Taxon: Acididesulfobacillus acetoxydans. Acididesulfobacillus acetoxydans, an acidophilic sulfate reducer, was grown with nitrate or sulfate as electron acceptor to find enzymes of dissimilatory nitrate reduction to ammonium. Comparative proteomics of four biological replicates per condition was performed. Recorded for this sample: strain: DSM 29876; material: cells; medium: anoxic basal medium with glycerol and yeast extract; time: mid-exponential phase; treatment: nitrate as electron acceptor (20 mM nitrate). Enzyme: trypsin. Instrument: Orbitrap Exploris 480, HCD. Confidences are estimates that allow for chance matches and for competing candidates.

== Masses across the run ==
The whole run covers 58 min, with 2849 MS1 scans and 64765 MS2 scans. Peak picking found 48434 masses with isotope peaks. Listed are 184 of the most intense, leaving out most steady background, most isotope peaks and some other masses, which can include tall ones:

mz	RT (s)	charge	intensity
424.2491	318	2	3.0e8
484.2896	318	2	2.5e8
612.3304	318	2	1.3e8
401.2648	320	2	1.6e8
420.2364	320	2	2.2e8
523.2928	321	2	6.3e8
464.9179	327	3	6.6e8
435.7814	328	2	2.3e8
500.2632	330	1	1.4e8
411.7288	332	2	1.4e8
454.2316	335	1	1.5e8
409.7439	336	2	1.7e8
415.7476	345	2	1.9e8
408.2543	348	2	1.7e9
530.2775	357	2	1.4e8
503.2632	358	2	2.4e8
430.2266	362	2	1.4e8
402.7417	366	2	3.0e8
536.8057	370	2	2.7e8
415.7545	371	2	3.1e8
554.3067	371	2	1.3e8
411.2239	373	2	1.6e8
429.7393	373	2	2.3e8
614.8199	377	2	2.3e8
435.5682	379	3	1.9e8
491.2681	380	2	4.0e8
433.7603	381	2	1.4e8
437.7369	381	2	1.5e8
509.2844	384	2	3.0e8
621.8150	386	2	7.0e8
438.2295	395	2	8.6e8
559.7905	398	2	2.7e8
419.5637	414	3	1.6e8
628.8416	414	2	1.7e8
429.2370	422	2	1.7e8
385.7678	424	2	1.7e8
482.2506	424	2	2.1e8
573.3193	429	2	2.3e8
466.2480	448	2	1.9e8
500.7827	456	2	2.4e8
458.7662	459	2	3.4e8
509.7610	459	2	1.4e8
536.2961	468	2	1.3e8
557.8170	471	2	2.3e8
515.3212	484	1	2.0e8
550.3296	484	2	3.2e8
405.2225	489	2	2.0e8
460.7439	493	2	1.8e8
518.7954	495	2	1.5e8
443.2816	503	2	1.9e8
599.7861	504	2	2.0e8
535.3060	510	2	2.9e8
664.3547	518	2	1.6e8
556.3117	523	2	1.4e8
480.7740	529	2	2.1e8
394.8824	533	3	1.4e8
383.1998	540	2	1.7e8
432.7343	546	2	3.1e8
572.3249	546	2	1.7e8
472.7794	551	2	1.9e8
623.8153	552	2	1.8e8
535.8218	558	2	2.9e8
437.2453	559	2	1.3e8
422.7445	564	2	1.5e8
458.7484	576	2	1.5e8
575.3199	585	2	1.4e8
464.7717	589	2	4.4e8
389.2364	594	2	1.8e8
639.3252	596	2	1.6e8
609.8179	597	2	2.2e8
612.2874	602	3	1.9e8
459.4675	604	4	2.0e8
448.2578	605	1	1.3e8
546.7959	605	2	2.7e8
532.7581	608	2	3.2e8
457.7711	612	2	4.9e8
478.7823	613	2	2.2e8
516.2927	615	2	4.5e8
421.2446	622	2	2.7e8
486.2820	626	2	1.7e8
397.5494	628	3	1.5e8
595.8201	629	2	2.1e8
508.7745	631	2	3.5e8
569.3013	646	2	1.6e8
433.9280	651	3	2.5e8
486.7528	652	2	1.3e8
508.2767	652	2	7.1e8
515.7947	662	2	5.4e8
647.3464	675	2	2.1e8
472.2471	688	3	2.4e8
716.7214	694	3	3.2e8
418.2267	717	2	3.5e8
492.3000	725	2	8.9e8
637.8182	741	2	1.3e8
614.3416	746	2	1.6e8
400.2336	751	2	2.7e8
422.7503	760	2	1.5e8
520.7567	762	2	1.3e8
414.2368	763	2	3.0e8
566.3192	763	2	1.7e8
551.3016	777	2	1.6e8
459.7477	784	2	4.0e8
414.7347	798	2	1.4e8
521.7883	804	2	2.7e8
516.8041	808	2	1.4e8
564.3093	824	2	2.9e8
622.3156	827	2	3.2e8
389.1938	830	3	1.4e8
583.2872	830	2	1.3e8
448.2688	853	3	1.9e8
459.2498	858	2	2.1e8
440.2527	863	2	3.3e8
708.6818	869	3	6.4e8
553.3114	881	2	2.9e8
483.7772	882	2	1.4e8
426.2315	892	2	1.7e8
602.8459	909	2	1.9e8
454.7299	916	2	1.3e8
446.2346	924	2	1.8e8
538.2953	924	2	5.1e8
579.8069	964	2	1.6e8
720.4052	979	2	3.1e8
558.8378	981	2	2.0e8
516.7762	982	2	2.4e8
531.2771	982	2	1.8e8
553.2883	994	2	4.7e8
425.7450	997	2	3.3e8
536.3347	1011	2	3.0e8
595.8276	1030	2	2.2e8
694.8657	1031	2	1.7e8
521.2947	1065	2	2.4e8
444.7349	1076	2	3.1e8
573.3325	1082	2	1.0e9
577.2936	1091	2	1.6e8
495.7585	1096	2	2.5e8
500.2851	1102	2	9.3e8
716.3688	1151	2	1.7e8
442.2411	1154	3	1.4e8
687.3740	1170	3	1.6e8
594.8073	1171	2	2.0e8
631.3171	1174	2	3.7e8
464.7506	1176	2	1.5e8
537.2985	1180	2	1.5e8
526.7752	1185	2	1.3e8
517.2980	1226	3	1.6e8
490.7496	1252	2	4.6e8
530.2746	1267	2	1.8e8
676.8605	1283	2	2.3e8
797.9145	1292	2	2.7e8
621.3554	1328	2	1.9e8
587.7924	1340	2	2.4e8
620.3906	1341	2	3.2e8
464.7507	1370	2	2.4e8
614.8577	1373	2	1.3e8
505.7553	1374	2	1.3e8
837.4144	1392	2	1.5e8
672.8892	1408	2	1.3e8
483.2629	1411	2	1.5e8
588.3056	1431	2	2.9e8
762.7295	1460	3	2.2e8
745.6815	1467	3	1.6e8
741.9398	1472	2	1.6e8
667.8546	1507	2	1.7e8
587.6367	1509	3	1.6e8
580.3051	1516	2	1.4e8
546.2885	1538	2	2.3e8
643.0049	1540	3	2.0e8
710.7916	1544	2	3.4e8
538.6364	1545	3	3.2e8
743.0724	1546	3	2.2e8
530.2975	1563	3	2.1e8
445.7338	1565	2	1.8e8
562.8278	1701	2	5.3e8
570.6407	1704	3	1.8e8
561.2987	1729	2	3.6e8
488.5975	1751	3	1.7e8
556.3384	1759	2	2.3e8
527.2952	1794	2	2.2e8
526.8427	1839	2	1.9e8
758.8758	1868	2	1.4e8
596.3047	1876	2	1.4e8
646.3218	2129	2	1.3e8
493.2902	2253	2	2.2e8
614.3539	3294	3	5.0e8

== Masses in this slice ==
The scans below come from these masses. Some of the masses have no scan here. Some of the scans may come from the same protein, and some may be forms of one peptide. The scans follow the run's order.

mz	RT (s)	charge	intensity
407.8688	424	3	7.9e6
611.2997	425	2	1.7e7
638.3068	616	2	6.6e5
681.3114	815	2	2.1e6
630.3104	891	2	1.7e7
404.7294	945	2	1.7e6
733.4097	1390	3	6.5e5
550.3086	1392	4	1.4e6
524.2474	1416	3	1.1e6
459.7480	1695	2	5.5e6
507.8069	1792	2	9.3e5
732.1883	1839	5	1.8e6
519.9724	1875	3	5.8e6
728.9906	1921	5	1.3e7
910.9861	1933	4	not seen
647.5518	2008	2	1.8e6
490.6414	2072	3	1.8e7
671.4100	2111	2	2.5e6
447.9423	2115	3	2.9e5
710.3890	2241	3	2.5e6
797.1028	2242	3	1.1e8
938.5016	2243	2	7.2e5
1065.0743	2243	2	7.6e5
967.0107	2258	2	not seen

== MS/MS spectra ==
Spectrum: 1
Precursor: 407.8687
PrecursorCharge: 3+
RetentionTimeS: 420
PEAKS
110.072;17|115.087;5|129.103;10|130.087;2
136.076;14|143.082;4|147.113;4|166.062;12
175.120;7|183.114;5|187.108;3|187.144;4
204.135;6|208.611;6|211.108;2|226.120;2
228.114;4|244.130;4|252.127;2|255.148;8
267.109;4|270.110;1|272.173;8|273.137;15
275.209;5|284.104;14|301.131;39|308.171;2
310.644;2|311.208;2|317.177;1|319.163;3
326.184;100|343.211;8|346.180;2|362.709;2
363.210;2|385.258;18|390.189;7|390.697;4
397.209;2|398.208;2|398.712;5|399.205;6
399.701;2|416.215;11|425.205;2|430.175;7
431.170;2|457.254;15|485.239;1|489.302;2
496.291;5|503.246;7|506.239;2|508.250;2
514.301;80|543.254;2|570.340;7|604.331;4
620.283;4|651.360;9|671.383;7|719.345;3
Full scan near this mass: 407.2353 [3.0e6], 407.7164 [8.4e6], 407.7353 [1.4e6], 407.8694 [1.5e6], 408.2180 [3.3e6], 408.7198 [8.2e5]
Assigned peaks:
immonium H 110.072
y1-H2O+ 129.103
y1-NH3+ 130.087
y1+ 147.113
y2-NH3+ 187.108
y2+ 204.135
y4++ 208.611
y5++ 252.127
b6++ 310.644
y3+ 319.163
y4-H2O+ 398.208
y8-H2O++ 399.701
y4+ 416.215
y5-H2O+ 485.239
y5+ 503.246
b6+ 620.283
b7+ 719.345
Best match: NPHGVDVSPDGK [90%]
Source protein: Cytochrome-c oxidase (DEACI_0711, A0A8S0WEF1)
Likely interfering peptide: AATLNPAR, 2+, precursor 407.24. Ions: b2+ 143.082, y1+ 175.120, b3+ 244.130, y3+ 343.211, y4+ 457.254, y5+ 570.340, y6+ 671.383

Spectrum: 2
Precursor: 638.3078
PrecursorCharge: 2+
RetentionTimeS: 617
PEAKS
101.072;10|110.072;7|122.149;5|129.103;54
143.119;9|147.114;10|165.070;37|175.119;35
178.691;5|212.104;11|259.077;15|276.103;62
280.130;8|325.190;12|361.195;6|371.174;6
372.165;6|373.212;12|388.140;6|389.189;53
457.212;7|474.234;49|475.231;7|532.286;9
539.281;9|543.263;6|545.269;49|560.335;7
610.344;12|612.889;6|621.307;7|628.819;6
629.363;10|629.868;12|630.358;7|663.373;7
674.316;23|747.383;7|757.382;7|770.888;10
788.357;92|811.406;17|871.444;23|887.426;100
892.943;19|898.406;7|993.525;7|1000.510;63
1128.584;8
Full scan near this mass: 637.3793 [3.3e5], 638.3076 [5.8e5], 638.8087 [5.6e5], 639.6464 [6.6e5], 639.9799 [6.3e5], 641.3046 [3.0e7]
Assigned peaks:
immonium Q 101.072
y1+ 175.119
b2-CH4SO+ 212.104
b2-NH3+ 259.077
b2+ 276.103
b3-CH4SO+ 325.190
a3+ 361.195
b3-H2O+ 371.174
b3-NH3+ 372.165
b3+ 389.189
y4-NH3+ 457.212
y4+ 474.234
y5+ 545.269
y6+ 674.316
y7+ 788.357
y8+ 887.426
y9+ 1000.510
y10+ 1128.584
Best match: M[Oxidation]QLVNEAPSDR [99%]
Source protein: Cytochrome-c oxidase (DEACI_0711, A0A8S0WEF1)

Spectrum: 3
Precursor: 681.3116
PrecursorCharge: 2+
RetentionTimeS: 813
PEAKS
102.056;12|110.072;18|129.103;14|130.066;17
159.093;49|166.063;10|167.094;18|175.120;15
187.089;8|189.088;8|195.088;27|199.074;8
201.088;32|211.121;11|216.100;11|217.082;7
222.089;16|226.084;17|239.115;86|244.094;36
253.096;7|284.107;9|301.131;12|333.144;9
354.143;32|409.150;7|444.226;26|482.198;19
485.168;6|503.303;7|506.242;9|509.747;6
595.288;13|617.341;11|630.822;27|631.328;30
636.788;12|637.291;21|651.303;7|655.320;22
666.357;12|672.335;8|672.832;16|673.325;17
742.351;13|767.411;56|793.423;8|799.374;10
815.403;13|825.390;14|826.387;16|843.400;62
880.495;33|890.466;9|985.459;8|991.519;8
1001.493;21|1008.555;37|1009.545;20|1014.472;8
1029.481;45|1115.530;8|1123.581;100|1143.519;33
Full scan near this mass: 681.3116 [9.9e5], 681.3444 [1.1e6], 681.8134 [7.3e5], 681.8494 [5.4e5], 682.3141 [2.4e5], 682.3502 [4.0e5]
Assigned peaks:
immonium E 102.056
immonium W 159.093
a2+ 189.088
b2-H2O+ 199.074
y2-H2O+ 201.088
b2+ 217.082
y3+ 333.144
b4+ 444.226
b9-H2O++ 506.242
b11++ 636.788
b6+ 655.320
b7+ 742.351
a8+ 815.403
b8-H2O+ 825.390
b8+ 843.400
b9+ 1029.481
a10+ 1115.530
b10+ 1143.519
Best match: DTARPNSTWNEA [99%]
Source protein: Cytochrome-c oxidase (DEACI_0711, A0A8S0WEF1)

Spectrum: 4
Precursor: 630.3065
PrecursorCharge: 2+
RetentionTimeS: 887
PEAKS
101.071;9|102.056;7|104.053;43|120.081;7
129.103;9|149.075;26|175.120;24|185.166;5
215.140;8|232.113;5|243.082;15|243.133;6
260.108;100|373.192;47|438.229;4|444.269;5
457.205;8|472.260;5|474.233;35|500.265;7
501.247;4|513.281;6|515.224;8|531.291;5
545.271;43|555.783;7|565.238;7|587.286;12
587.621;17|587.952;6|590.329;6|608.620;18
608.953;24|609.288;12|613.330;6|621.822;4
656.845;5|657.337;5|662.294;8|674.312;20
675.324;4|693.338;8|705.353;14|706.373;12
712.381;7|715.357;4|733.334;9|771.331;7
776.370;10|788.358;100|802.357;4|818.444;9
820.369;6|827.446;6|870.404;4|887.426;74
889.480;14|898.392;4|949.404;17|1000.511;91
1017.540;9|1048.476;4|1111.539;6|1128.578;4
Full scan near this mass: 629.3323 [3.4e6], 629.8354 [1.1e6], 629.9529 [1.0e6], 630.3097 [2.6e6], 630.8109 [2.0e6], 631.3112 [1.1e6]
Against scan 2, this peptide measures about 16.00 Da lighter. Shared peaks include that scan's y1+, y4+, y5+, y6+, y7+, y8+, y9+ and y10+. Shifted by that mass: scan 2's b2+ to 260.108, b3+ to 373.192.
Assigned peaks:
immonium Q 101.071
immonium E 102.056
immonium M 104.053
y1+ 175.120
a2+ 232.113
b2-NH3+ 243.082
b2+ 260.108
b3+ 373.192
a4+ 444.269
y4-NH3+ 457.205
b4+ 472.260
y4+ 474.233
y5+ 545.271
y10-H2O++ 555.783
y6+ 674.312
y7-NH3+ 771.331
y7+ 788.358
y8-NH3+ 870.404
y8+ 887.426
y9+ 1000.511
y10-NH3+ 1111.539
y10+ 1128.578
Best match: MQLVNEAPSDR [99%]
Source protein: Cytochrome-c oxidase (DEACI_0711, A0A8S0WEF1)
Likely interfering peptide: RQDDFASEVM[Oxidation]KEM[Oxidation]NR, 3+, precursor 629.95. Ions: b4+ 515.224, b5+ 662.294, y5+ 693.338, b6+ 733.334, b7+ 820.369, b8+ 949.404, b9+ 1048.476

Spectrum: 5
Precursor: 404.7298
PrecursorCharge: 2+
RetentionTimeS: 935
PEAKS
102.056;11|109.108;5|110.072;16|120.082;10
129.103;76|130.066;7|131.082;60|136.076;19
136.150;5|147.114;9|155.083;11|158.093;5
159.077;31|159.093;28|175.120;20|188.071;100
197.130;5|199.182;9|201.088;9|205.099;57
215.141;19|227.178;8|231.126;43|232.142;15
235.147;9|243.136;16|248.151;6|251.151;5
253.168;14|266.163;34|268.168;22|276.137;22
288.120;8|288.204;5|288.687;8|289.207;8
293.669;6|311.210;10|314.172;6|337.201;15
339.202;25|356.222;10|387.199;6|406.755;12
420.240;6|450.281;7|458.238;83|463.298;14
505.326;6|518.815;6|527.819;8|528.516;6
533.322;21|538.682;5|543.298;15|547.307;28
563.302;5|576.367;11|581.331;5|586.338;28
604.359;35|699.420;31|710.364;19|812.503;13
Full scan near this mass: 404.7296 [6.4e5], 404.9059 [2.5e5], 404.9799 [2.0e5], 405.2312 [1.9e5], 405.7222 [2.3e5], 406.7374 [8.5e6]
Assigned peaks:
immonium H 110.072
immonium W 159.093
y1+ 205.099
b2-H2O+ 248.151
b2+ 266.163
internal PGI 268.168
y2+ 276.137
internal PGIA 339.202
b4+ 420.240
a5+ 505.326
b5+ 533.322
y5+ 543.298
a6+ 576.367
b6+ 604.359
Best match: KHPGIAW [90%]
Source protein: Cytochrome-c oxidase (DEACI_0711, A0A8S0WEF1)

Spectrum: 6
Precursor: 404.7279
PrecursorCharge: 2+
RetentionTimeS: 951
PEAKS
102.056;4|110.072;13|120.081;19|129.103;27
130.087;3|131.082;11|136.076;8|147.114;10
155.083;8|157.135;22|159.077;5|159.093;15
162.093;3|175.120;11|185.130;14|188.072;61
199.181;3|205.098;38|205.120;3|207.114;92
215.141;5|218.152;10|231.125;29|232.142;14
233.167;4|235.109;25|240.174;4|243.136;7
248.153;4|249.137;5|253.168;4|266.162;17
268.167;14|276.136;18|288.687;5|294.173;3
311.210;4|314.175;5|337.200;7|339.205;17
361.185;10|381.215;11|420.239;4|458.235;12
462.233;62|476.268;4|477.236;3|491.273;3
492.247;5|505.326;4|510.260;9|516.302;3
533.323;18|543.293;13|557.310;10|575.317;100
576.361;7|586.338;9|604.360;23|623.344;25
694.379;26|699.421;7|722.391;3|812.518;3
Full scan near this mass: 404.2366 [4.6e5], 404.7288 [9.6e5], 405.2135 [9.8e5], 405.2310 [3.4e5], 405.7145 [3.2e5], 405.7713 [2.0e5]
Same precursor as scan 5 and at about the same time. Shared peaks include that scan's b2+, b4+, b5+, b6+, y1+, y2+ and y5+.
Assigned peaks:
immonium H 110.072
immonium W 159.093
y1+ 205.098
b2-H2O+ 248.153
b2-NH3+ 249.137
b2+ 266.162
y2+ 276.136
b6-NH3++ 294.173
b4+ 420.239
a5+ 505.326
b5+ 533.323
y5+ 543.293
a6+ 576.361
b6+ 604.360
Best match: KHPGIAW [95%]
Source protein: Cytochrome-c oxidase (DEACI_0711, A0A8S0WEF1)

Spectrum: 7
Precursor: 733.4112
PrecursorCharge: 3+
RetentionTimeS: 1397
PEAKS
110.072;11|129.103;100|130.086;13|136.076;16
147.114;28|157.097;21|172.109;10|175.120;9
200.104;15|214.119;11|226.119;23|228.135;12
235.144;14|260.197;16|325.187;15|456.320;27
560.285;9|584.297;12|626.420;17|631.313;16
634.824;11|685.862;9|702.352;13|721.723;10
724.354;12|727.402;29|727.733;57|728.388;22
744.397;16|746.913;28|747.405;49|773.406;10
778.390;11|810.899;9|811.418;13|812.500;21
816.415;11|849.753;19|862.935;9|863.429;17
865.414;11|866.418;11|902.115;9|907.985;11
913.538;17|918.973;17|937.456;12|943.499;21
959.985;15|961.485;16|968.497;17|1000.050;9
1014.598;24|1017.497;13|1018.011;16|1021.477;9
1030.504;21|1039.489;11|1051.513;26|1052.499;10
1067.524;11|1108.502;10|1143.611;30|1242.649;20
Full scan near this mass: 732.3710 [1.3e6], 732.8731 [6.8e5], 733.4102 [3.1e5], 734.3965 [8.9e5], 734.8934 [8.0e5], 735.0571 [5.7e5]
Assigned peaks:
immonium H 110.072
y1-H2O+ 129.103
y1-NH3+ 130.086
immonium Y 136.076
y1+ 147.114
a2+ 172.109
b2+ 200.104
y2+ 260.197
b6++ 325.187
y4+ 456.320
b10-NH3++ 584.297
y6+ 626.420
b11-NH3++ 634.824
parent-H2O+++ 727.402
parent-NH3+++ 727.733
b13-NH3++ 778.390
y7+ 812.500
b15-H2O++ 862.935
b15-NH3++ 863.429
y15++ 907.985
y8+ 913.538
y16++ 943.499
b17-NH3++ 961.485
y17++ 1000.050
y9+ 1014.598
b9-NH3+ 1039.489
Best match: QAIAHKDYEKTTWGLPVIK [99%]
Source protein: Cytochrome-c oxidase (DEACI_0711, A0A8S0WEF1)

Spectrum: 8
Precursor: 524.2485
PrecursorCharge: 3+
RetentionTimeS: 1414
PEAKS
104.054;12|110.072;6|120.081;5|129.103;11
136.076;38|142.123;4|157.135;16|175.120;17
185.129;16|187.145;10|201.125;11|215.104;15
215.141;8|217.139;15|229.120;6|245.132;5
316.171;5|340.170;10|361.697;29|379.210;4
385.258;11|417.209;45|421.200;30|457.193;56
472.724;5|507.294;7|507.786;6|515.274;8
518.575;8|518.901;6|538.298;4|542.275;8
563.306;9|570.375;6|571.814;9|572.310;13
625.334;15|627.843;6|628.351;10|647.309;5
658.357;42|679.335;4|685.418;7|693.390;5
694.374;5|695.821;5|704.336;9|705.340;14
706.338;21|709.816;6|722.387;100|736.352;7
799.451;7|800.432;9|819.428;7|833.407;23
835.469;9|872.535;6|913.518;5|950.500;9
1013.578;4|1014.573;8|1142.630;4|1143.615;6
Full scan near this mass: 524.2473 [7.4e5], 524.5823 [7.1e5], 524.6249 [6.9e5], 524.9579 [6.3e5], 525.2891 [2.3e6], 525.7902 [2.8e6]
Assigned peaks:
immonium Y 136.076
y1+ 175.120
parent-NH3+++ 518.575
y12++ 647.309
y6+ 658.357
y13-NH3++ 695.821
y13++ 704.336
Best match: YNINLAADPGETVR + a calcium ion in place of two protons (+37.947 Da) (site open) [35%]
Source protein: Cytochrome-c oxidase (DEACI_0711, A0A8S0WEF1), if the peptide is right

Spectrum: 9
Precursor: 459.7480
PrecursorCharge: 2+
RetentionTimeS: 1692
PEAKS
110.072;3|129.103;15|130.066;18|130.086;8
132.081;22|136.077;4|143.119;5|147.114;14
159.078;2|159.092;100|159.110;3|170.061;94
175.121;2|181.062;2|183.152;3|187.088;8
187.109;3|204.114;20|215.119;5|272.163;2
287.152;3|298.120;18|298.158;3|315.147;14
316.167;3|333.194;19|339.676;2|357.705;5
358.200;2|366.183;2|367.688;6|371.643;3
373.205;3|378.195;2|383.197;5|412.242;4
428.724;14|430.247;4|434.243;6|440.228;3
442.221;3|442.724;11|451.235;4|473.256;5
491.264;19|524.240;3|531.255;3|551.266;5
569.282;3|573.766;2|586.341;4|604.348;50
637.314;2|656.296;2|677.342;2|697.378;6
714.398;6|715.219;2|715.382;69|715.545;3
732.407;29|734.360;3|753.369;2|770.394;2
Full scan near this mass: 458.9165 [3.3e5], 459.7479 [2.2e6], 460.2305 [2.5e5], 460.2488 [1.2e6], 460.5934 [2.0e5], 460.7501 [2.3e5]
Assigned peaks:
y1-H2O+ 129.103
y1-NH3+ 130.086
y1+ 147.114
internal GT 159.078
immonium W 159.092
internal LGT 272.163
a2+ 287.152
b2-NH3+ 298.120
b2+ 315.147
y2-NH3+ 316.167
y2+ 333.194
y6-H2O++ 357.705
y3+ 434.243
parent-NH3++ 451.235
y4-H2O+ 473.256
y4+ 491.264
y5-H2O+ 586.341
y5+ 604.348
y6-H2O+ 714.398
y6-NH3+ 715.382
y6+ 732.407
Best match: WQLGTWK [99%]
Source protein: Cytochrome-c oxidase (DEACI_0711, A0A8S0WEF1)

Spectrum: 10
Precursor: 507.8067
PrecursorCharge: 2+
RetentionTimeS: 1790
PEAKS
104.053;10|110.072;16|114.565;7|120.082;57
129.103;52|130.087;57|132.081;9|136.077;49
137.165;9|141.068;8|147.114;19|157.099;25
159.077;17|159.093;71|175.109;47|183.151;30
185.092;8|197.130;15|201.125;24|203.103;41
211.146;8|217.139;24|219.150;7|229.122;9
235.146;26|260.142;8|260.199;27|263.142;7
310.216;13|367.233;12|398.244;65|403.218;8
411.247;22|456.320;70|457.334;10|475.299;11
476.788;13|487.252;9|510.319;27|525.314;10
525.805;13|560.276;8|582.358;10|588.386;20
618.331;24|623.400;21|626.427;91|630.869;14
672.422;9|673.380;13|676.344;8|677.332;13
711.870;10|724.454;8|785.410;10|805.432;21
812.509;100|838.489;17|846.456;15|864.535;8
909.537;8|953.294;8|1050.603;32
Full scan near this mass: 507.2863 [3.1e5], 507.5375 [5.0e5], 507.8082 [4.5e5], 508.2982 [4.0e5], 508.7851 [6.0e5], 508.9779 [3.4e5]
Relative to scan 7, this peptide measures about 1183.61 Da lighter. Shared peaks include scan 7's y1+, y2+, y4+, y6+ and y7+.
Assigned peaks:
y1-H2O+ 129.103
y1-NH3+ 130.087
y1+ 147.114
immonium W 159.093
a2+ 175.109
internal LP-CO 183.151
b2-H2O+ 185.092
internal PV 197.130
b2+ 203.103
internal LP 211.146
y2+ 260.199
internal LPV 310.216
y7-NH3++ 398.244
y4+ 456.320
y6+ 626.427
y7+ 812.509
Best match: TTWGLPVIK [99%]
Source protein: Cytochrome-c oxidase (DEACI_0711, A0A8S0WEF1)
Likely interfering peptide: YVPLGEYLLTAKR, 3+, precursor 508.29. Ions: b2+ 263.142, y4+ 475.299, y5+ 588.386, y7+ 864.535, y9+ 1050.603

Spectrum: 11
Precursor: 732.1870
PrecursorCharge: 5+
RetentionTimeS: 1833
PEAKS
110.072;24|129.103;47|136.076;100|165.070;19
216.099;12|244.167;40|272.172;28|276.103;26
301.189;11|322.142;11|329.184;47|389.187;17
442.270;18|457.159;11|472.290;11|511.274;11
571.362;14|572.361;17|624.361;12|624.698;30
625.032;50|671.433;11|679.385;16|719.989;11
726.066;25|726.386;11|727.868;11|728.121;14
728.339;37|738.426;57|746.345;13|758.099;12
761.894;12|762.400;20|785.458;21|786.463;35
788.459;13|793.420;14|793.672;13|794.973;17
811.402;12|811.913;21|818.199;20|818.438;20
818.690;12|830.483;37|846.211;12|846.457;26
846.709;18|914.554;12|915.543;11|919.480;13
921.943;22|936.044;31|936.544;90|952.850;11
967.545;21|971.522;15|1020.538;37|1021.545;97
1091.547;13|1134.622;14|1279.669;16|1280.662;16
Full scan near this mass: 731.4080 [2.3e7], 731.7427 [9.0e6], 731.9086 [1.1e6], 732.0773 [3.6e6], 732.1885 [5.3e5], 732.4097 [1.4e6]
Assigned peaks:
immonium H 110.072
y1-H2O+ 129.103
immonium Y 136.076
y2+ 244.167
b2+ 276.103
b3+ 389.187
y13++ 738.426
y14-NH3++ 786.463
y14++ 794.973
y7+ 830.483
y8+ 967.545
b19++ 1091.547
Best match: M[Oxidation]QLVNEAPSDREPHYATIIPANLIHPLNVYPK [60%]
Source protein: Cytochrome-c oxidase (DEACI_0711, A0A8S0WEF1), if the peptide is right
Likely interfering peptide: TGYPVFRDEVLKDVVLSPR, 3+, precursor 730.74. Ions: y2+ 272.172, b3+ 322.142, y4+ 472.290, y5+ 571.362, y7+ 785.458

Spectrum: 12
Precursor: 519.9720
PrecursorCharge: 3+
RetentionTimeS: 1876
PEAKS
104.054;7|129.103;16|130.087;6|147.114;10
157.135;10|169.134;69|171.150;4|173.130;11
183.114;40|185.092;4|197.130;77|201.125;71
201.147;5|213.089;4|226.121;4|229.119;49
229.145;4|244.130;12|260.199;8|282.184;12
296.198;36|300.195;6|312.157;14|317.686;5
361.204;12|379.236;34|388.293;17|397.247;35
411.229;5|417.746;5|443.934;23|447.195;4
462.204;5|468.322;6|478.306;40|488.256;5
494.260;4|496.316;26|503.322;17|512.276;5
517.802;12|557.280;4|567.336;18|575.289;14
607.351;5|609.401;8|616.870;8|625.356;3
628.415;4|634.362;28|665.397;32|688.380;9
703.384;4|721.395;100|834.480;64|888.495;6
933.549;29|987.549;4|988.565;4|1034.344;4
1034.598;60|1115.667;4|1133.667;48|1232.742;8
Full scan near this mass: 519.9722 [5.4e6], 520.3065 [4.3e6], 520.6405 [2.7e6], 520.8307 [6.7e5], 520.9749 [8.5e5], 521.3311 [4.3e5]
Assigned peaks:
immonium M 104.054
y1-H2O+ 129.103
y1-NH3+ 130.087
y1+ 147.114
internal PV-CO 169.134
internal DP-CO 185.092
internal PV 197.130
a2+ 201.125
internal DP 213.089
b2+ 229.119
internal DK 244.130
y2+ 260.199
internal VVT-H2O 282.184
internal PVV 296.198
internal VVT 300.195
internal DPV 312.157
y5++ 317.686
y6++ 361.204
y3+ 388.293
internal PVVT 397.247
internal DPVV 411.229
y7++ 417.746
y12+++ 443.934
internal ISMD 447.195
internal SMDK 462.204
internal MDKL 488.256
internal PVVTV 496.316
y4+ 503.322
y9++ 517.802
y10++ 567.336
b6-H2O+ 607.351
internal PVVTVI 609.401
y11++ 616.870
b6+ 625.356
y5+ 634.362
y12++ 665.397
y6-H2O+ 703.384
y6+ 721.395
y7+ 834.480
y8+ 933.549
y9+ 1034.598
y10+ 1133.667
y11+ 1232.742
Best match: LDPVVTVISMDKLK [99%]
Source protein: Cytochrome-c oxidase (DEACI_0711, A0A8S0WEF1)

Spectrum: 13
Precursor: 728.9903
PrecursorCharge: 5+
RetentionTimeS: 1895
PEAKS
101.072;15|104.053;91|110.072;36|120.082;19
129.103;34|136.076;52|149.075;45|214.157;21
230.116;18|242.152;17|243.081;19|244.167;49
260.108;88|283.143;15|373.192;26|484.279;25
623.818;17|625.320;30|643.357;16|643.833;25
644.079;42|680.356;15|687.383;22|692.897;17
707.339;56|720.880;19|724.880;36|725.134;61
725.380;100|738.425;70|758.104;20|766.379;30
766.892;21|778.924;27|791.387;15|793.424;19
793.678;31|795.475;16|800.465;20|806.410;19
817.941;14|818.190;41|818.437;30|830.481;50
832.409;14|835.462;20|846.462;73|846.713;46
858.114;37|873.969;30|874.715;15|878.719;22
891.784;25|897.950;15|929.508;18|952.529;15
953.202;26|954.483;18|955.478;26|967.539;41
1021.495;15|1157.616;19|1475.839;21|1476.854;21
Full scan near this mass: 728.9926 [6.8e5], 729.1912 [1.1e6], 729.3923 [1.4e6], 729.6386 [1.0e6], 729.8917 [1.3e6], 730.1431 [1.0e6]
Assigned peaks:
immonium Q 101.072
immonium M 104.053
immonium H 110.072
y1-H2O+ 129.103
immonium Y 136.076
b2-NH3+ 243.081
y2+ 244.167
b2+ 260.108
internal PAN 283.143
b3+ 373.192
y8++ 484.279
parent-H2O^5 725.380
y13++ 738.425
y7+ 830.481
y8+ 967.539
y13+ 1475.839
y13+ iso1 1476.854
Best match: MQLVNEAPSDREPHYATIIPANLIHPLNVYPK [60%]
Source protein: Cytochrome-c oxidase (DEACI_0711, A0A8S0WEF1), if the peptide is right
Likely interfering peptide: RVDKVNAGENYIGDVKDIELGDLVQR, 4+, precursor 729.64. Ions: y6+ 687.383, y7+ 800.465, y8+ 929.508, y10+ 1157.616

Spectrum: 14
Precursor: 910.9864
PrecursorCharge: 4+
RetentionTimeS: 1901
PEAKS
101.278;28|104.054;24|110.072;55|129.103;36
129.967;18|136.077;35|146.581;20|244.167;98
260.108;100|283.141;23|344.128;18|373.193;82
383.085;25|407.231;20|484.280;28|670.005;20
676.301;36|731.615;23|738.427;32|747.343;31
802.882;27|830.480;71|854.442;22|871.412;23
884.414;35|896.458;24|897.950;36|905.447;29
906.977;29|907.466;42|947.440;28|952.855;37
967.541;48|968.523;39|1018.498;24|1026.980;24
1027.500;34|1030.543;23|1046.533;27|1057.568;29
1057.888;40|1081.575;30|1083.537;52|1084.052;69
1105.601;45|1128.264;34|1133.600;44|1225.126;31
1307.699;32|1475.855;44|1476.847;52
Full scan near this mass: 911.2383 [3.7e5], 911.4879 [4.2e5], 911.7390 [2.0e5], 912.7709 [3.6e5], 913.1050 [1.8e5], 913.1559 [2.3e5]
Assigned peaks:
immonium M 104.054
immonium H 110.072
y1-H2O+ 129.103
immonium Y 136.077
y2+ 244.167
b2+ 260.108
internal PAN 283.141
b3+ 373.193
y3+ 407.231
y13++ 738.427
b14++ 802.882
y7+ 830.480
b23+++ 854.442
b15++ 884.414
y8+ 967.541
b19++ 1083.537
y13+ 1475.855
y13+ iso1 1476.847
Best match: MQLVNEAPSDREPHYATIIPANLIHPLNVYPK [90%]
Source protein: Cytochrome-c oxidase (DEACI_0711, A0A8S0WEF1)

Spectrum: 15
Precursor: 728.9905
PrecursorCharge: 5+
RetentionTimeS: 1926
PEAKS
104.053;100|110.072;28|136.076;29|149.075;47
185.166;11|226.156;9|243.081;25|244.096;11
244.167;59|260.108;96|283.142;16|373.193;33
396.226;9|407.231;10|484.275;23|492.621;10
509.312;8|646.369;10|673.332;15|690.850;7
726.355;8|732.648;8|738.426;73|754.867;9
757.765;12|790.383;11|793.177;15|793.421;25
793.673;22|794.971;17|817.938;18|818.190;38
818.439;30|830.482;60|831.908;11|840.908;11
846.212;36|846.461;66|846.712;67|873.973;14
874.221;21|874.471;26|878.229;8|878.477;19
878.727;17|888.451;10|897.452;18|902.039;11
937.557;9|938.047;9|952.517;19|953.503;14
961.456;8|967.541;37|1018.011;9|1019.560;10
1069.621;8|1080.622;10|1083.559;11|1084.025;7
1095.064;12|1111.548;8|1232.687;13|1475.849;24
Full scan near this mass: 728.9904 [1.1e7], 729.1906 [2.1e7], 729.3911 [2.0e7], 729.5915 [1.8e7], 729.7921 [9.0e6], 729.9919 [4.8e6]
The same neutral mass as scan 14, in a different charge state and at about the same time. Recurring here: scan 14's b2+, b3+, y2+, y3+, y7+, y8+, y13+ and y13++.
Assigned peaks:
immonium M 104.053
immonium H 110.072
immonium Y 136.076
y2-H2O+ 226.156
b2-NH3+ 243.081
internal NE 244.096
y2+ 244.167
b2+ 260.108
internal PAN 283.142
b3+ 373.193
internal IPAN 396.226
y3+ 407.231
y8++ 484.275
y13+++ 492.621
internal PANLI 509.312
internal PANLIH 646.369
y13++ 738.426
y20+++ 757.765
y14++ 794.971
y7+ 830.482
y16++ 902.039
y17++ 937.557
y25+++ 952.517
b17-H2O++ 961.456
y8+ 967.541
y9+ 1080.622
y13+ 1475.849
Best match: MQLVNEAPSDREPHYATIIPANLIHPLNVYPK [90%]
Source protein: Cytochrome-c oxidase (DEACI_0711, A0A8S0WEF1)

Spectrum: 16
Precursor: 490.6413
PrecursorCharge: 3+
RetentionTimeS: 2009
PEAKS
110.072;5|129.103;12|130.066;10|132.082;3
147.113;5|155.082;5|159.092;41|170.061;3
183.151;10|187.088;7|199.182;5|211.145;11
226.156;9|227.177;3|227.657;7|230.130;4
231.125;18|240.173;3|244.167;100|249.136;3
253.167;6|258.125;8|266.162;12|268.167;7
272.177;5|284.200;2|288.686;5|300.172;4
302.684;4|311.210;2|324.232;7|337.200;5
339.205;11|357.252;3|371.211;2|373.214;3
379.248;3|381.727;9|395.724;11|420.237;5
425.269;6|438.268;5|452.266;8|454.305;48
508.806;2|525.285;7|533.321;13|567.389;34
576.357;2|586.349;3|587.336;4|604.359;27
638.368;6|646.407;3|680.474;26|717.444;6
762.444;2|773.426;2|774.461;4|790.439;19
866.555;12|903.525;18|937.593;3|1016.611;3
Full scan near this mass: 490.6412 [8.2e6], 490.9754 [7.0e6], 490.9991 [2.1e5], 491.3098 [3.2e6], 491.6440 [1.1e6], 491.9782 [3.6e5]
Against scan 5, the neutral mass is about 661.46 Da heavier. Recurring here: that scan's b2+, b4+, b5+ and b6+. Moved by the same mass: that scan's y1+ to 866.555 (y7+ here), y2+ to 937.593 (y8+ here).
Assigned peaks:
immonium H 110.072
y1-H2O+ 129.103
y1+ 147.113
internal PG 155.082
immonium W 159.092
internal LP-CO 183.151
internal LL-CO 199.182
internal LP 211.145
y2-H2O+ 226.156
internal LL 227.177
y4++ 227.657
internal AW-CO 230.130
y2+ 244.167
b2-NH3+ 249.136
internal AW 258.125
b2+ 266.162
internal PGI 268.167
internal WL-CO 272.177
y5++ 284.200
internal WL 300.172
b6++ 302.684
internal LLP 324.232
internal PGIA 339.205
y3+ 357.252
internal IAW 371.211
b7++ 395.724
b4+ 420.237
y7-NH3++ 425.269
b8++ 452.266
y4+ 454.305
b9++ 508.806
internal PGIAW 525.285
b5+ 533.321
y5+ 567.389
b6-H2O+ 586.349
b6-NH3+ 587.336
b6+ 604.359
internal PGIAWL 638.368
y6+ 680.474
a7+ 762.444
b7+ 790.439
y7+ 866.555
b8+ 903.525
y8+ 937.593
b9+ 1016.611
Best match: KHPGIAWLLPIPK [99%]
Source protein: Cytochrome-c oxidase (DEACI_0711, A0A8S0WEF1)

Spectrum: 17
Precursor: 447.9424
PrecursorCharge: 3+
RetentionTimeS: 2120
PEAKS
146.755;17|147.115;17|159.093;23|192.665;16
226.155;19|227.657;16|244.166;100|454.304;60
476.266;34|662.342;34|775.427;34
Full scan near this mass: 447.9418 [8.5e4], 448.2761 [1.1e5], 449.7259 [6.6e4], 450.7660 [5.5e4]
Compared with scan 16, this peptide measures about 128.10 Da lighter. The peaks in common include scan 16's y1+, y2+, y4+ and y4++. Shifted by that mass: that scan's b6+ to 476.266 (b5+ here), b7+ to 662.342 (b6+ here), b8+ to 775.427 (b7+ here).
Assigned peaks:
y1+ 147.115
immonium W 159.093
y2-H2O+ 226.155
y4++ 227.657
y2+ 244.166
y4+ 454.304
b5+ 476.266
b6+ 662.342
b7+ 775.427
Best match: HPGIAWLLPIPK [99%]
Source protein: Cytochrome-c oxidase (DEACI_0711, A0A8S0WEF1)

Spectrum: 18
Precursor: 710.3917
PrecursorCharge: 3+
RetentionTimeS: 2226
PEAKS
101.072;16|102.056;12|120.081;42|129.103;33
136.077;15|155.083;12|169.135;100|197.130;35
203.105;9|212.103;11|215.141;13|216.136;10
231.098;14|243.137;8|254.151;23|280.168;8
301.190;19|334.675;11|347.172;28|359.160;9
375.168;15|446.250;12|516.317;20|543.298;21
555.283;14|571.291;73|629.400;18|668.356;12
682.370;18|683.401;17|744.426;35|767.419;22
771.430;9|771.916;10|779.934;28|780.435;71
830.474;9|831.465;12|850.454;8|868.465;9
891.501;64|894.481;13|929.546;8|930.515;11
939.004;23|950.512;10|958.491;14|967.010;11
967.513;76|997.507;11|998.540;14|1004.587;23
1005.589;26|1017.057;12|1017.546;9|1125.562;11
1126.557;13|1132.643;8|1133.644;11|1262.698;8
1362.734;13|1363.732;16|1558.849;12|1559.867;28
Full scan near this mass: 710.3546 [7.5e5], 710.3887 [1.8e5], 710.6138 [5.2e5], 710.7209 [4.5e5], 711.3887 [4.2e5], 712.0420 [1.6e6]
Assigned peaks:
immonium Q 101.072
immonium E 102.056
immonium F 120.081
y1-H2O+ 129.103
immonium Y 136.077
internal GP 155.083
a2+ 169.135
b2+ 197.130
internal TE-CO 203.105
internal GPG 212.103
y4++ 215.141
internal SK 216.136
internal TE 231.098
b3+ 254.151
y3+ 301.190
internal TEQ 359.160
internal GPGY 375.168
y8++ 446.250
y5+ 516.317
a6+ 543.298
internal PVTEQ 555.283
b6+ 571.291
y6+ 629.400
b7+ 668.356
y7+ 744.426
b8+ 767.419
y14-NH3++ 771.430
y14++ 779.934
b9-H2O+ 850.454
b9+ 868.465
y8+ 891.501
y18-NH3++ 958.491
y18++ 967.010
b10+ 997.507
y9+ 1004.587
y9+ iso1 1005.589
b11+ 1125.562
b11+ iso1 1126.557
y10+ 1132.643
y10+ iso1 1133.644
y12+ 1362.734
y12+ iso1 1363.732
y14+ 1558.849
Best match: PVGPGYPVTEQLFDISKGPK [90%]
Source protein: Cytochrome-c oxidase (DEACI_0711, A0A8S0WEF1)

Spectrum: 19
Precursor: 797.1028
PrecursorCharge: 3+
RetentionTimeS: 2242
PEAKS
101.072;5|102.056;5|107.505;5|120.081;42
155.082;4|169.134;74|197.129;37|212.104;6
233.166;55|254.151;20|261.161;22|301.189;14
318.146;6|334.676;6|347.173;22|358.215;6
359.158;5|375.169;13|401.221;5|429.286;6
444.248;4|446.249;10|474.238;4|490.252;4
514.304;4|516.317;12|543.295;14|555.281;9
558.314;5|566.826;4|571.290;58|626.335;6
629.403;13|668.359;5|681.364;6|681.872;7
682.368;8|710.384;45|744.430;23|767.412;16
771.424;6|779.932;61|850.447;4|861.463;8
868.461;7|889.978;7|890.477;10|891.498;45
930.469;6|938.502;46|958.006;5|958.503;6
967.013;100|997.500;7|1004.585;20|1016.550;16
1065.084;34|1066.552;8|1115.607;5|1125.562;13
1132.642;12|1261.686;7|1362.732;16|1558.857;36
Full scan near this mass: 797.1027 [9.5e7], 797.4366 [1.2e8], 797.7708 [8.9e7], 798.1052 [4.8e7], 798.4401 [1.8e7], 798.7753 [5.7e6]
Relative to scan 18, this peptide measures about 260.13 Da heavier. The two peak together, so the shorter may have broken off the longer in the ion source. Recurring here: that scan's y8+, y8++, y9+, y10+, y12+, y14+, y14++ and y18++.
Assigned peaks:
immonium Q 101.072
immonium E 102.056
immonium F 120.081
internal GP 155.082
internal PV-CO 169.134
internal PV 197.129
internal GPG 212.104
a2+ 233.166
internal PVG 254.151
b2+ 261.161
y3+ 301.189
internal PGY 318.146
b3+ 358.215
internal TEQ 359.158
internal GPGY 375.169
y4+ 429.286
internal DISK 444.248
y8++ 446.249
b5+ 514.304
y5+ 516.317
internal PVTEQ 555.281
y10-NH3++ 558.314
y10++ 566.826
internal PVGPGY 571.290
y6+ 629.403
y12++ 681.872
y12++ iso1 682.368
y20+++ 710.384
y7+ 744.430
y14-NH3++ 771.424
y14++ 779.932
y15++ 861.463
y16++ 889.978
y16++ iso1 890.477
y8+ 891.498
y17++ 938.502
y18-H2O++ 958.006
y18-NH3++ 958.503
y18++ 967.013
y9+ 1004.585
y19++ 1016.550
y20++ 1065.084
y10-NH3+ 1115.607
y10+ 1132.642
y11+ 1261.686
y12+ 1362.732
y14+ 1558.857
Best match: FLPVGPGYPVTEQLFDISKGPK [99%]
Source protein: Cytochrome-c oxidase (DEACI_0711, A0A8S0WEF1)

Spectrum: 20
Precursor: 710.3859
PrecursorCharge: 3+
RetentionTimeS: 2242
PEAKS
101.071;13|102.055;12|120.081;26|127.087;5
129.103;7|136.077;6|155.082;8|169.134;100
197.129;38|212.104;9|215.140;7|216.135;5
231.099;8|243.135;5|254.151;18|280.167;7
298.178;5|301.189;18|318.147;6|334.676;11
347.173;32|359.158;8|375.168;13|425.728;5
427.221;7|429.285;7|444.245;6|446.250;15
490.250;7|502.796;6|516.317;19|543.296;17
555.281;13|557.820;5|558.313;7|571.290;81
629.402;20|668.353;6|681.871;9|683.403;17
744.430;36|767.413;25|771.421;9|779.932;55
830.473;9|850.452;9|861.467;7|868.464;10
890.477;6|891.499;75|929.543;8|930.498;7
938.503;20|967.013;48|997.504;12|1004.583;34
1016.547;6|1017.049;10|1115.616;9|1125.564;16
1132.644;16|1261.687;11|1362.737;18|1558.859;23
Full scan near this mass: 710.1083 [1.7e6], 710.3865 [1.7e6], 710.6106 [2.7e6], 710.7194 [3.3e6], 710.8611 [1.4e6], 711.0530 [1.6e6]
Same precursor as scan 18 and at about the same time. Recurring here: scan 18's y8+, y8++, y9+, y10+, y12+, y14+, y14++ and y18++.
Assigned peaks:
immonium Q 101.071
immonium E 102.055
immonium F 120.081
internal GP-CO 127.087
y1-H2O+ 129.103
immonium Y 136.077
internal GP 155.082
a2+ 169.134
b2+ 197.129
internal GPG 212.104
internal SK 216.135
internal TE 231.099
b3+ 254.151
internal PVT-H2O 280.167
internal PVT 298.178
y3+ 301.189
internal PGY 318.147
internal TEQ 359.158
internal GPGY 375.168
internal PVTE 427.221
y4+ 429.285
internal DISK 444.245
y8++ 446.250
y9++ 502.796
y5+ 516.317
a6+ 543.296
internal PVTEQ 555.281
y10-H2O++ 557.820
y10-NH3++ 558.313
b6+ 571.290
y6+ 629.402
y12++ 681.871
y7+ 744.430
b8+ 767.413
y14-NH3++ 771.421
y14++ 779.932
b9-H2O+ 850.452
y15++ 861.467
b9+ 868.464
y8+ 891.499
y17++ 938.503
y18++ 967.013
b10+ 997.504
y9+ 1004.583
y19++ 1016.547
y19++ iso1 1017.049
y10-NH3+ 1115.616
b11+ 1125.564
y10+ 1132.644
y11+ 1261.687
y12+ 1362.737
y14+ 1558.859
Best match: PVGPGYPVTEQLFDISKGPK [99%]
Source protein: Cytochrome-c oxidase (DEACI_0711, A0A8S0WEF1)

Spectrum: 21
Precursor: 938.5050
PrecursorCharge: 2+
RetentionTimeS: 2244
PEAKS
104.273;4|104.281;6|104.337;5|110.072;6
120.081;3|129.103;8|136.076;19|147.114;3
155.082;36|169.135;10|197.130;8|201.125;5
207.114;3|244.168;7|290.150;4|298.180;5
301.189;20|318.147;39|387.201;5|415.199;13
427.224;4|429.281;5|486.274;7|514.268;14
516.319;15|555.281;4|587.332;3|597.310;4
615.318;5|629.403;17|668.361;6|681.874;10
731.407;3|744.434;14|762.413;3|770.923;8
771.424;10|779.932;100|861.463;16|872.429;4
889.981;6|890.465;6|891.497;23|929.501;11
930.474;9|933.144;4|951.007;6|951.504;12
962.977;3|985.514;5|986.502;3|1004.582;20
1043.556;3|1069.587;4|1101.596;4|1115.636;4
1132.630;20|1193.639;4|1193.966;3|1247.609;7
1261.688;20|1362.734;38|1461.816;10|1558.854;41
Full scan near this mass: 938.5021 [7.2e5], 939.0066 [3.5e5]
Against scan 20, the neutral mass is about 253.14 Da lighter. Shared peaks include that scan's y9+, y10+, y11+, y12+, y12++, y14+, y14++ and y15++. Moved by the same mass, divided by the ion's charge: scan 20's b6+ to 318.147 (b3+ here), b8+ to 514.268 (b5+ here), b9+ to 615.318 (b6+ here), b11+ to 872.429 (b8+ here), y19++ to 889.981 (y16++ here).
Assigned peaks:
immonium F 120.081
y1-H2O+ 129.103
immonium Y 136.076
y1+ 147.114
b2+ 155.082
internal PV-CO 169.135
internal PV 197.130
internal VT 201.125
y2+ 244.168
a3+ 290.150
internal PVT 298.180
y3+ 301.189
b3+ 318.147
b4+ 415.199
internal PVTE 427.224
y4+ 429.281
a5+ 486.274
b5+ 514.268
y5+ 516.319
internal PVTEQ 555.281
b6-H2O+ 597.310
b6+ 615.318
y6+ 629.403
internal PVTEQL 668.361
y12++ 681.874
y13++ 731.407
y7+ 744.434
y14-H2O++ 770.923
y14-NH3++ 771.424
y14++ 779.932
y15++ 861.463
b8+ 872.429
y16++ 889.981
y8+ 891.497
parent-H2O++ 929.501
b9+ 985.514
y9+ 1004.582
y10+ 1132.630
b11+ 1247.609
y11+ 1261.688
y12+ 1362.734
y13+ 1461.816
y14+ 1558.854
Best match: PGYPVTEQLFDISKGPK [99%]
Source protein: Cytochrome-c oxidase (DEACI_0711, A0A8S0WEF1)

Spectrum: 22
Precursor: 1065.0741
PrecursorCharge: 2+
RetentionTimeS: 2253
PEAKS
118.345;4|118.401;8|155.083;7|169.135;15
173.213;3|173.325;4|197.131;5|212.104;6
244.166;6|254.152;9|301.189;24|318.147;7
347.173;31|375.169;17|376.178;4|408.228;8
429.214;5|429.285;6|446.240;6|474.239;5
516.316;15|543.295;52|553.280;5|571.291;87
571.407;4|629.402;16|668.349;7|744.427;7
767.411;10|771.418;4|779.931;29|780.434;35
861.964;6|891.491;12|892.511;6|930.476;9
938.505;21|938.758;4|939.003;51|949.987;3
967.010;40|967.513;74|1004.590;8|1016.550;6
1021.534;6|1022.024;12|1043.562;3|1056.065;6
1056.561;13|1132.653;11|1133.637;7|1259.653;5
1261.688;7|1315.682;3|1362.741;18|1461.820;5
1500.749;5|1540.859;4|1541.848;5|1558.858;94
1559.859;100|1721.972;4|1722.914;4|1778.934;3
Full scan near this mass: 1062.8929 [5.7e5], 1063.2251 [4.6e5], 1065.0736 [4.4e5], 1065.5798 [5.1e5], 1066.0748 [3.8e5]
The same neutral mass as scan 20, in a different charge state and at about the same time. Shared peaks include that scan's y10+, y11+, y12+, y14+, y14++, y17++, y18++ and y19++.
Assigned peaks:
internal GP 155.083
a2+ 169.135
b2+ 197.131
internal GPG 212.104
y2+ 244.166
b3+ 254.152
y3+ 301.189
internal PGY 318.147
internal GPGY 375.169
b5+ 408.228
y4+ 429.285
y5+ 516.316
a6+ 543.295
b6-H2O+ 553.280
b6+ 571.291
y6+ 629.402
b7+ 668.349
y7+ 744.427
b8+ 767.411
y14-NH3++ 771.418
y14++ 779.931
y14++ iso1 780.434
y8+ 891.491
y17++ 938.505
y18++ 967.010
y18++ iso1 967.513
y9+ 1004.590
y19++ 1016.550
parent-H2O++ 1056.065
parent-NH3++ 1056.561
y10+ 1132.653
y11+ 1261.688
y12+ 1362.741
y13+ 1461.820
b14+ 1500.749
y14-H2O+ 1540.859
y14-NH3+ 1541.848
y14+ 1558.858
y14+ iso1 1559.859
y16+ 1778.934
Best match: PVGPGYPVTEQLFDISKGPK [99%]
Source protein: Cytochrome-c oxidase (DEACI_0711, A0A8S0WEF1)

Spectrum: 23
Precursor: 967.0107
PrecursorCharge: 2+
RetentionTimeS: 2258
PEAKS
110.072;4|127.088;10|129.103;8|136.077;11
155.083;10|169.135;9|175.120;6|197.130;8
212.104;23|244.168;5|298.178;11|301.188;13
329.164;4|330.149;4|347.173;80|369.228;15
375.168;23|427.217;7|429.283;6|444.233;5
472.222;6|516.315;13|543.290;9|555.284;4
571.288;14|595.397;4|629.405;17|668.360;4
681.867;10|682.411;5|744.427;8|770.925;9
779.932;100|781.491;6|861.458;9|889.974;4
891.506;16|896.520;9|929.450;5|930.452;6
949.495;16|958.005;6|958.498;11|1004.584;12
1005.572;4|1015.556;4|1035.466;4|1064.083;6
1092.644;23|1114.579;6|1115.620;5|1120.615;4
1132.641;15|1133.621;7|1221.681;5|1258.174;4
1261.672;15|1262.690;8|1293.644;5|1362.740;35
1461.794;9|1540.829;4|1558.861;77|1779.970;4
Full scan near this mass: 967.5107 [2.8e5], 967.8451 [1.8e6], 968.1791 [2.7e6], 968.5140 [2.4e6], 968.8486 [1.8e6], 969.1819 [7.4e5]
Compared with scan 21, this peptide measures about 57.01 Da heavier. The peaks in common include scan 21's y11+, y12+, y12++, y13+, y14+, y14++, y15++ and y16++. Moved by the same mass: scan 21's b3+ to 375.168 (b4+ here), b4+ to 472.222 (b5+ here), b5+ to 571.288 (b6+ here), b8+ to 929.450 (b9+ here).
Assigned peaks:
a2+ 127.088
y1-H2O+ 129.103
immonium Y 136.077
b2+ 155.083
internal PV-CO 169.135
internal PV 197.130
b3+ 212.104
y2+ 244.168
internal PVT 298.178
y3+ 301.188
a4+ 347.173
b4+ 375.168
y4+ 429.283
b5+ 472.222
y5+ 516.315
internal PVTEQ 555.284
b6+ 571.288
y6+ 629.405
internal PVTEQL 668.360
y12++ 681.867
y7+ 744.427
y14-H2O++ 770.925
y14++ 779.932
y15++ 861.458
y16++ 889.974
y8+ 891.506
b9+ 929.450
b9+ iso1 930.452
parent-H2O++ 958.005
parent-NH3++ 958.498
y9+ 1004.584
y10-NH3+ 1115.620
y10+ 1132.641
y11+ 1261.672
y12+ 1362.740
y13+ 1461.794
y14-H2O+ 1540.829
y14+ 1558.861
Best match: GPGYPVTEQLFDISKGPK [99%]
Source protein: Cytochrome-c oxidase (DEACI_0711, A0A8S0WEF1)

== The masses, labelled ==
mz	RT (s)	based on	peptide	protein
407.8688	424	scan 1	NPHGVDVSPDGK	Cytochrome-c oxidase (A0A8S0WEF1)
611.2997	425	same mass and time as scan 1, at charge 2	NPHGVDVSPDGK	Cytochrome-c oxidase (A0A8S0WEF1)
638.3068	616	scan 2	M[Oxidation]QLVNEAPSDR	Cytochrome-c oxidase (A0A8S0WEF1)
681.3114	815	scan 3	DTARPNSTWNEA	Cytochrome-c oxidase (A0A8S0WEF1)
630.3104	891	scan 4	MQLVNEAPSDR	Cytochrome-c oxidase (A0A8S0WEF1)
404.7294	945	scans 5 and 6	KHPGIAW	Cytochrome-c oxidase (A0A8S0WEF1)
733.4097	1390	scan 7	QAIAHKDYEKTTWGLPVIK	Cytochrome-c oxidase (A0A8S0WEF1)
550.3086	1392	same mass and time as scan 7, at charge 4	QAIAHKDYEKTTWGLPVIK	Cytochrome-c oxidase (A0A8S0WEF1)
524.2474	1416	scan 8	YNINLAADPGETVR, carrying a calcium ion in place of two protons (+37.947 Da) at an undetermined site (only a guess)	Cytochrome-c oxidase (A0A8S0WEF1), if the peptide is right
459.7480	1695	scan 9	WQLGTWK	Cytochrome-c oxidase (A0A8S0WEF1)
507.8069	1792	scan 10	TTWGLPVIK	Cytochrome-c oxidase (A0A8S0WEF1)
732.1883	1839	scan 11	M[Oxidation]QLVNEAPSDREPHYATIIPANLIHPLNVYPK (uncertain)	Cytochrome-c oxidase (A0A8S0WEF1), if the peptide is right
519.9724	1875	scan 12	LDPVVTVISMDKLK	Cytochrome-c oxidase (A0A8S0WEF1)
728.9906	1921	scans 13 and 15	MQLVNEAPSDREPHYATIIPANLIHPLNVYPK	Cytochrome-c oxidase (A0A8S0WEF1)
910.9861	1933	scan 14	MQLVNEAPSDREPHYATIIPANLIHPLNVYPK	Cytochrome-c oxidase (A0A8S0WEF1)
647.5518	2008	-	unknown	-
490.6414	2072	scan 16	KHPGIAWLLPIPK	Cytochrome-c oxidase (A0A8S0WEF1)
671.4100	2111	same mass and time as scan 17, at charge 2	HPGIAWLLPIPK	Cytochrome-c oxidase (A0A8S0WEF1)
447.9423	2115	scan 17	HPGIAWLLPIPK	Cytochrome-c oxidase (A0A8S0WEF1)
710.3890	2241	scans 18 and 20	PVGPGYPVTEQLFDISKGPK	Cytochrome-c oxidase (A0A8S0WEF1)
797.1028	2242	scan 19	FLPVGPGYPVTEQLFDISKGPK	Cytochrome-c oxidase (A0A8S0WEF1)
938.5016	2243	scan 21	PGYPVTEQLFDISKGPK	Cytochrome-c oxidase (A0A8S0WEF1)
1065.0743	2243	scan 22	PVGPGYPVTEQLFDISKGPK	Cytochrome-c oxidase (A0A8S0WEF1)
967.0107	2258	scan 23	GPGYPVTEQLFDISKGPK	Cytochrome-c oxidase (A0A8S0WEF1)

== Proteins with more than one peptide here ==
- Scans 1, 2, 3, 4, 5, 6, 7, 9, 10, 12, 14, 15, 16, 17, 18, 19, 20, 21, 22 and 23: 15 peptides of Cytochrome-c oxidase (DEACI_0711, A0A8S0WEF1). These scans cover residues 307-331, 339-371, 410-416 and 456-521 of its 627 residues. Scans 8, 11 and 13 may belong here too.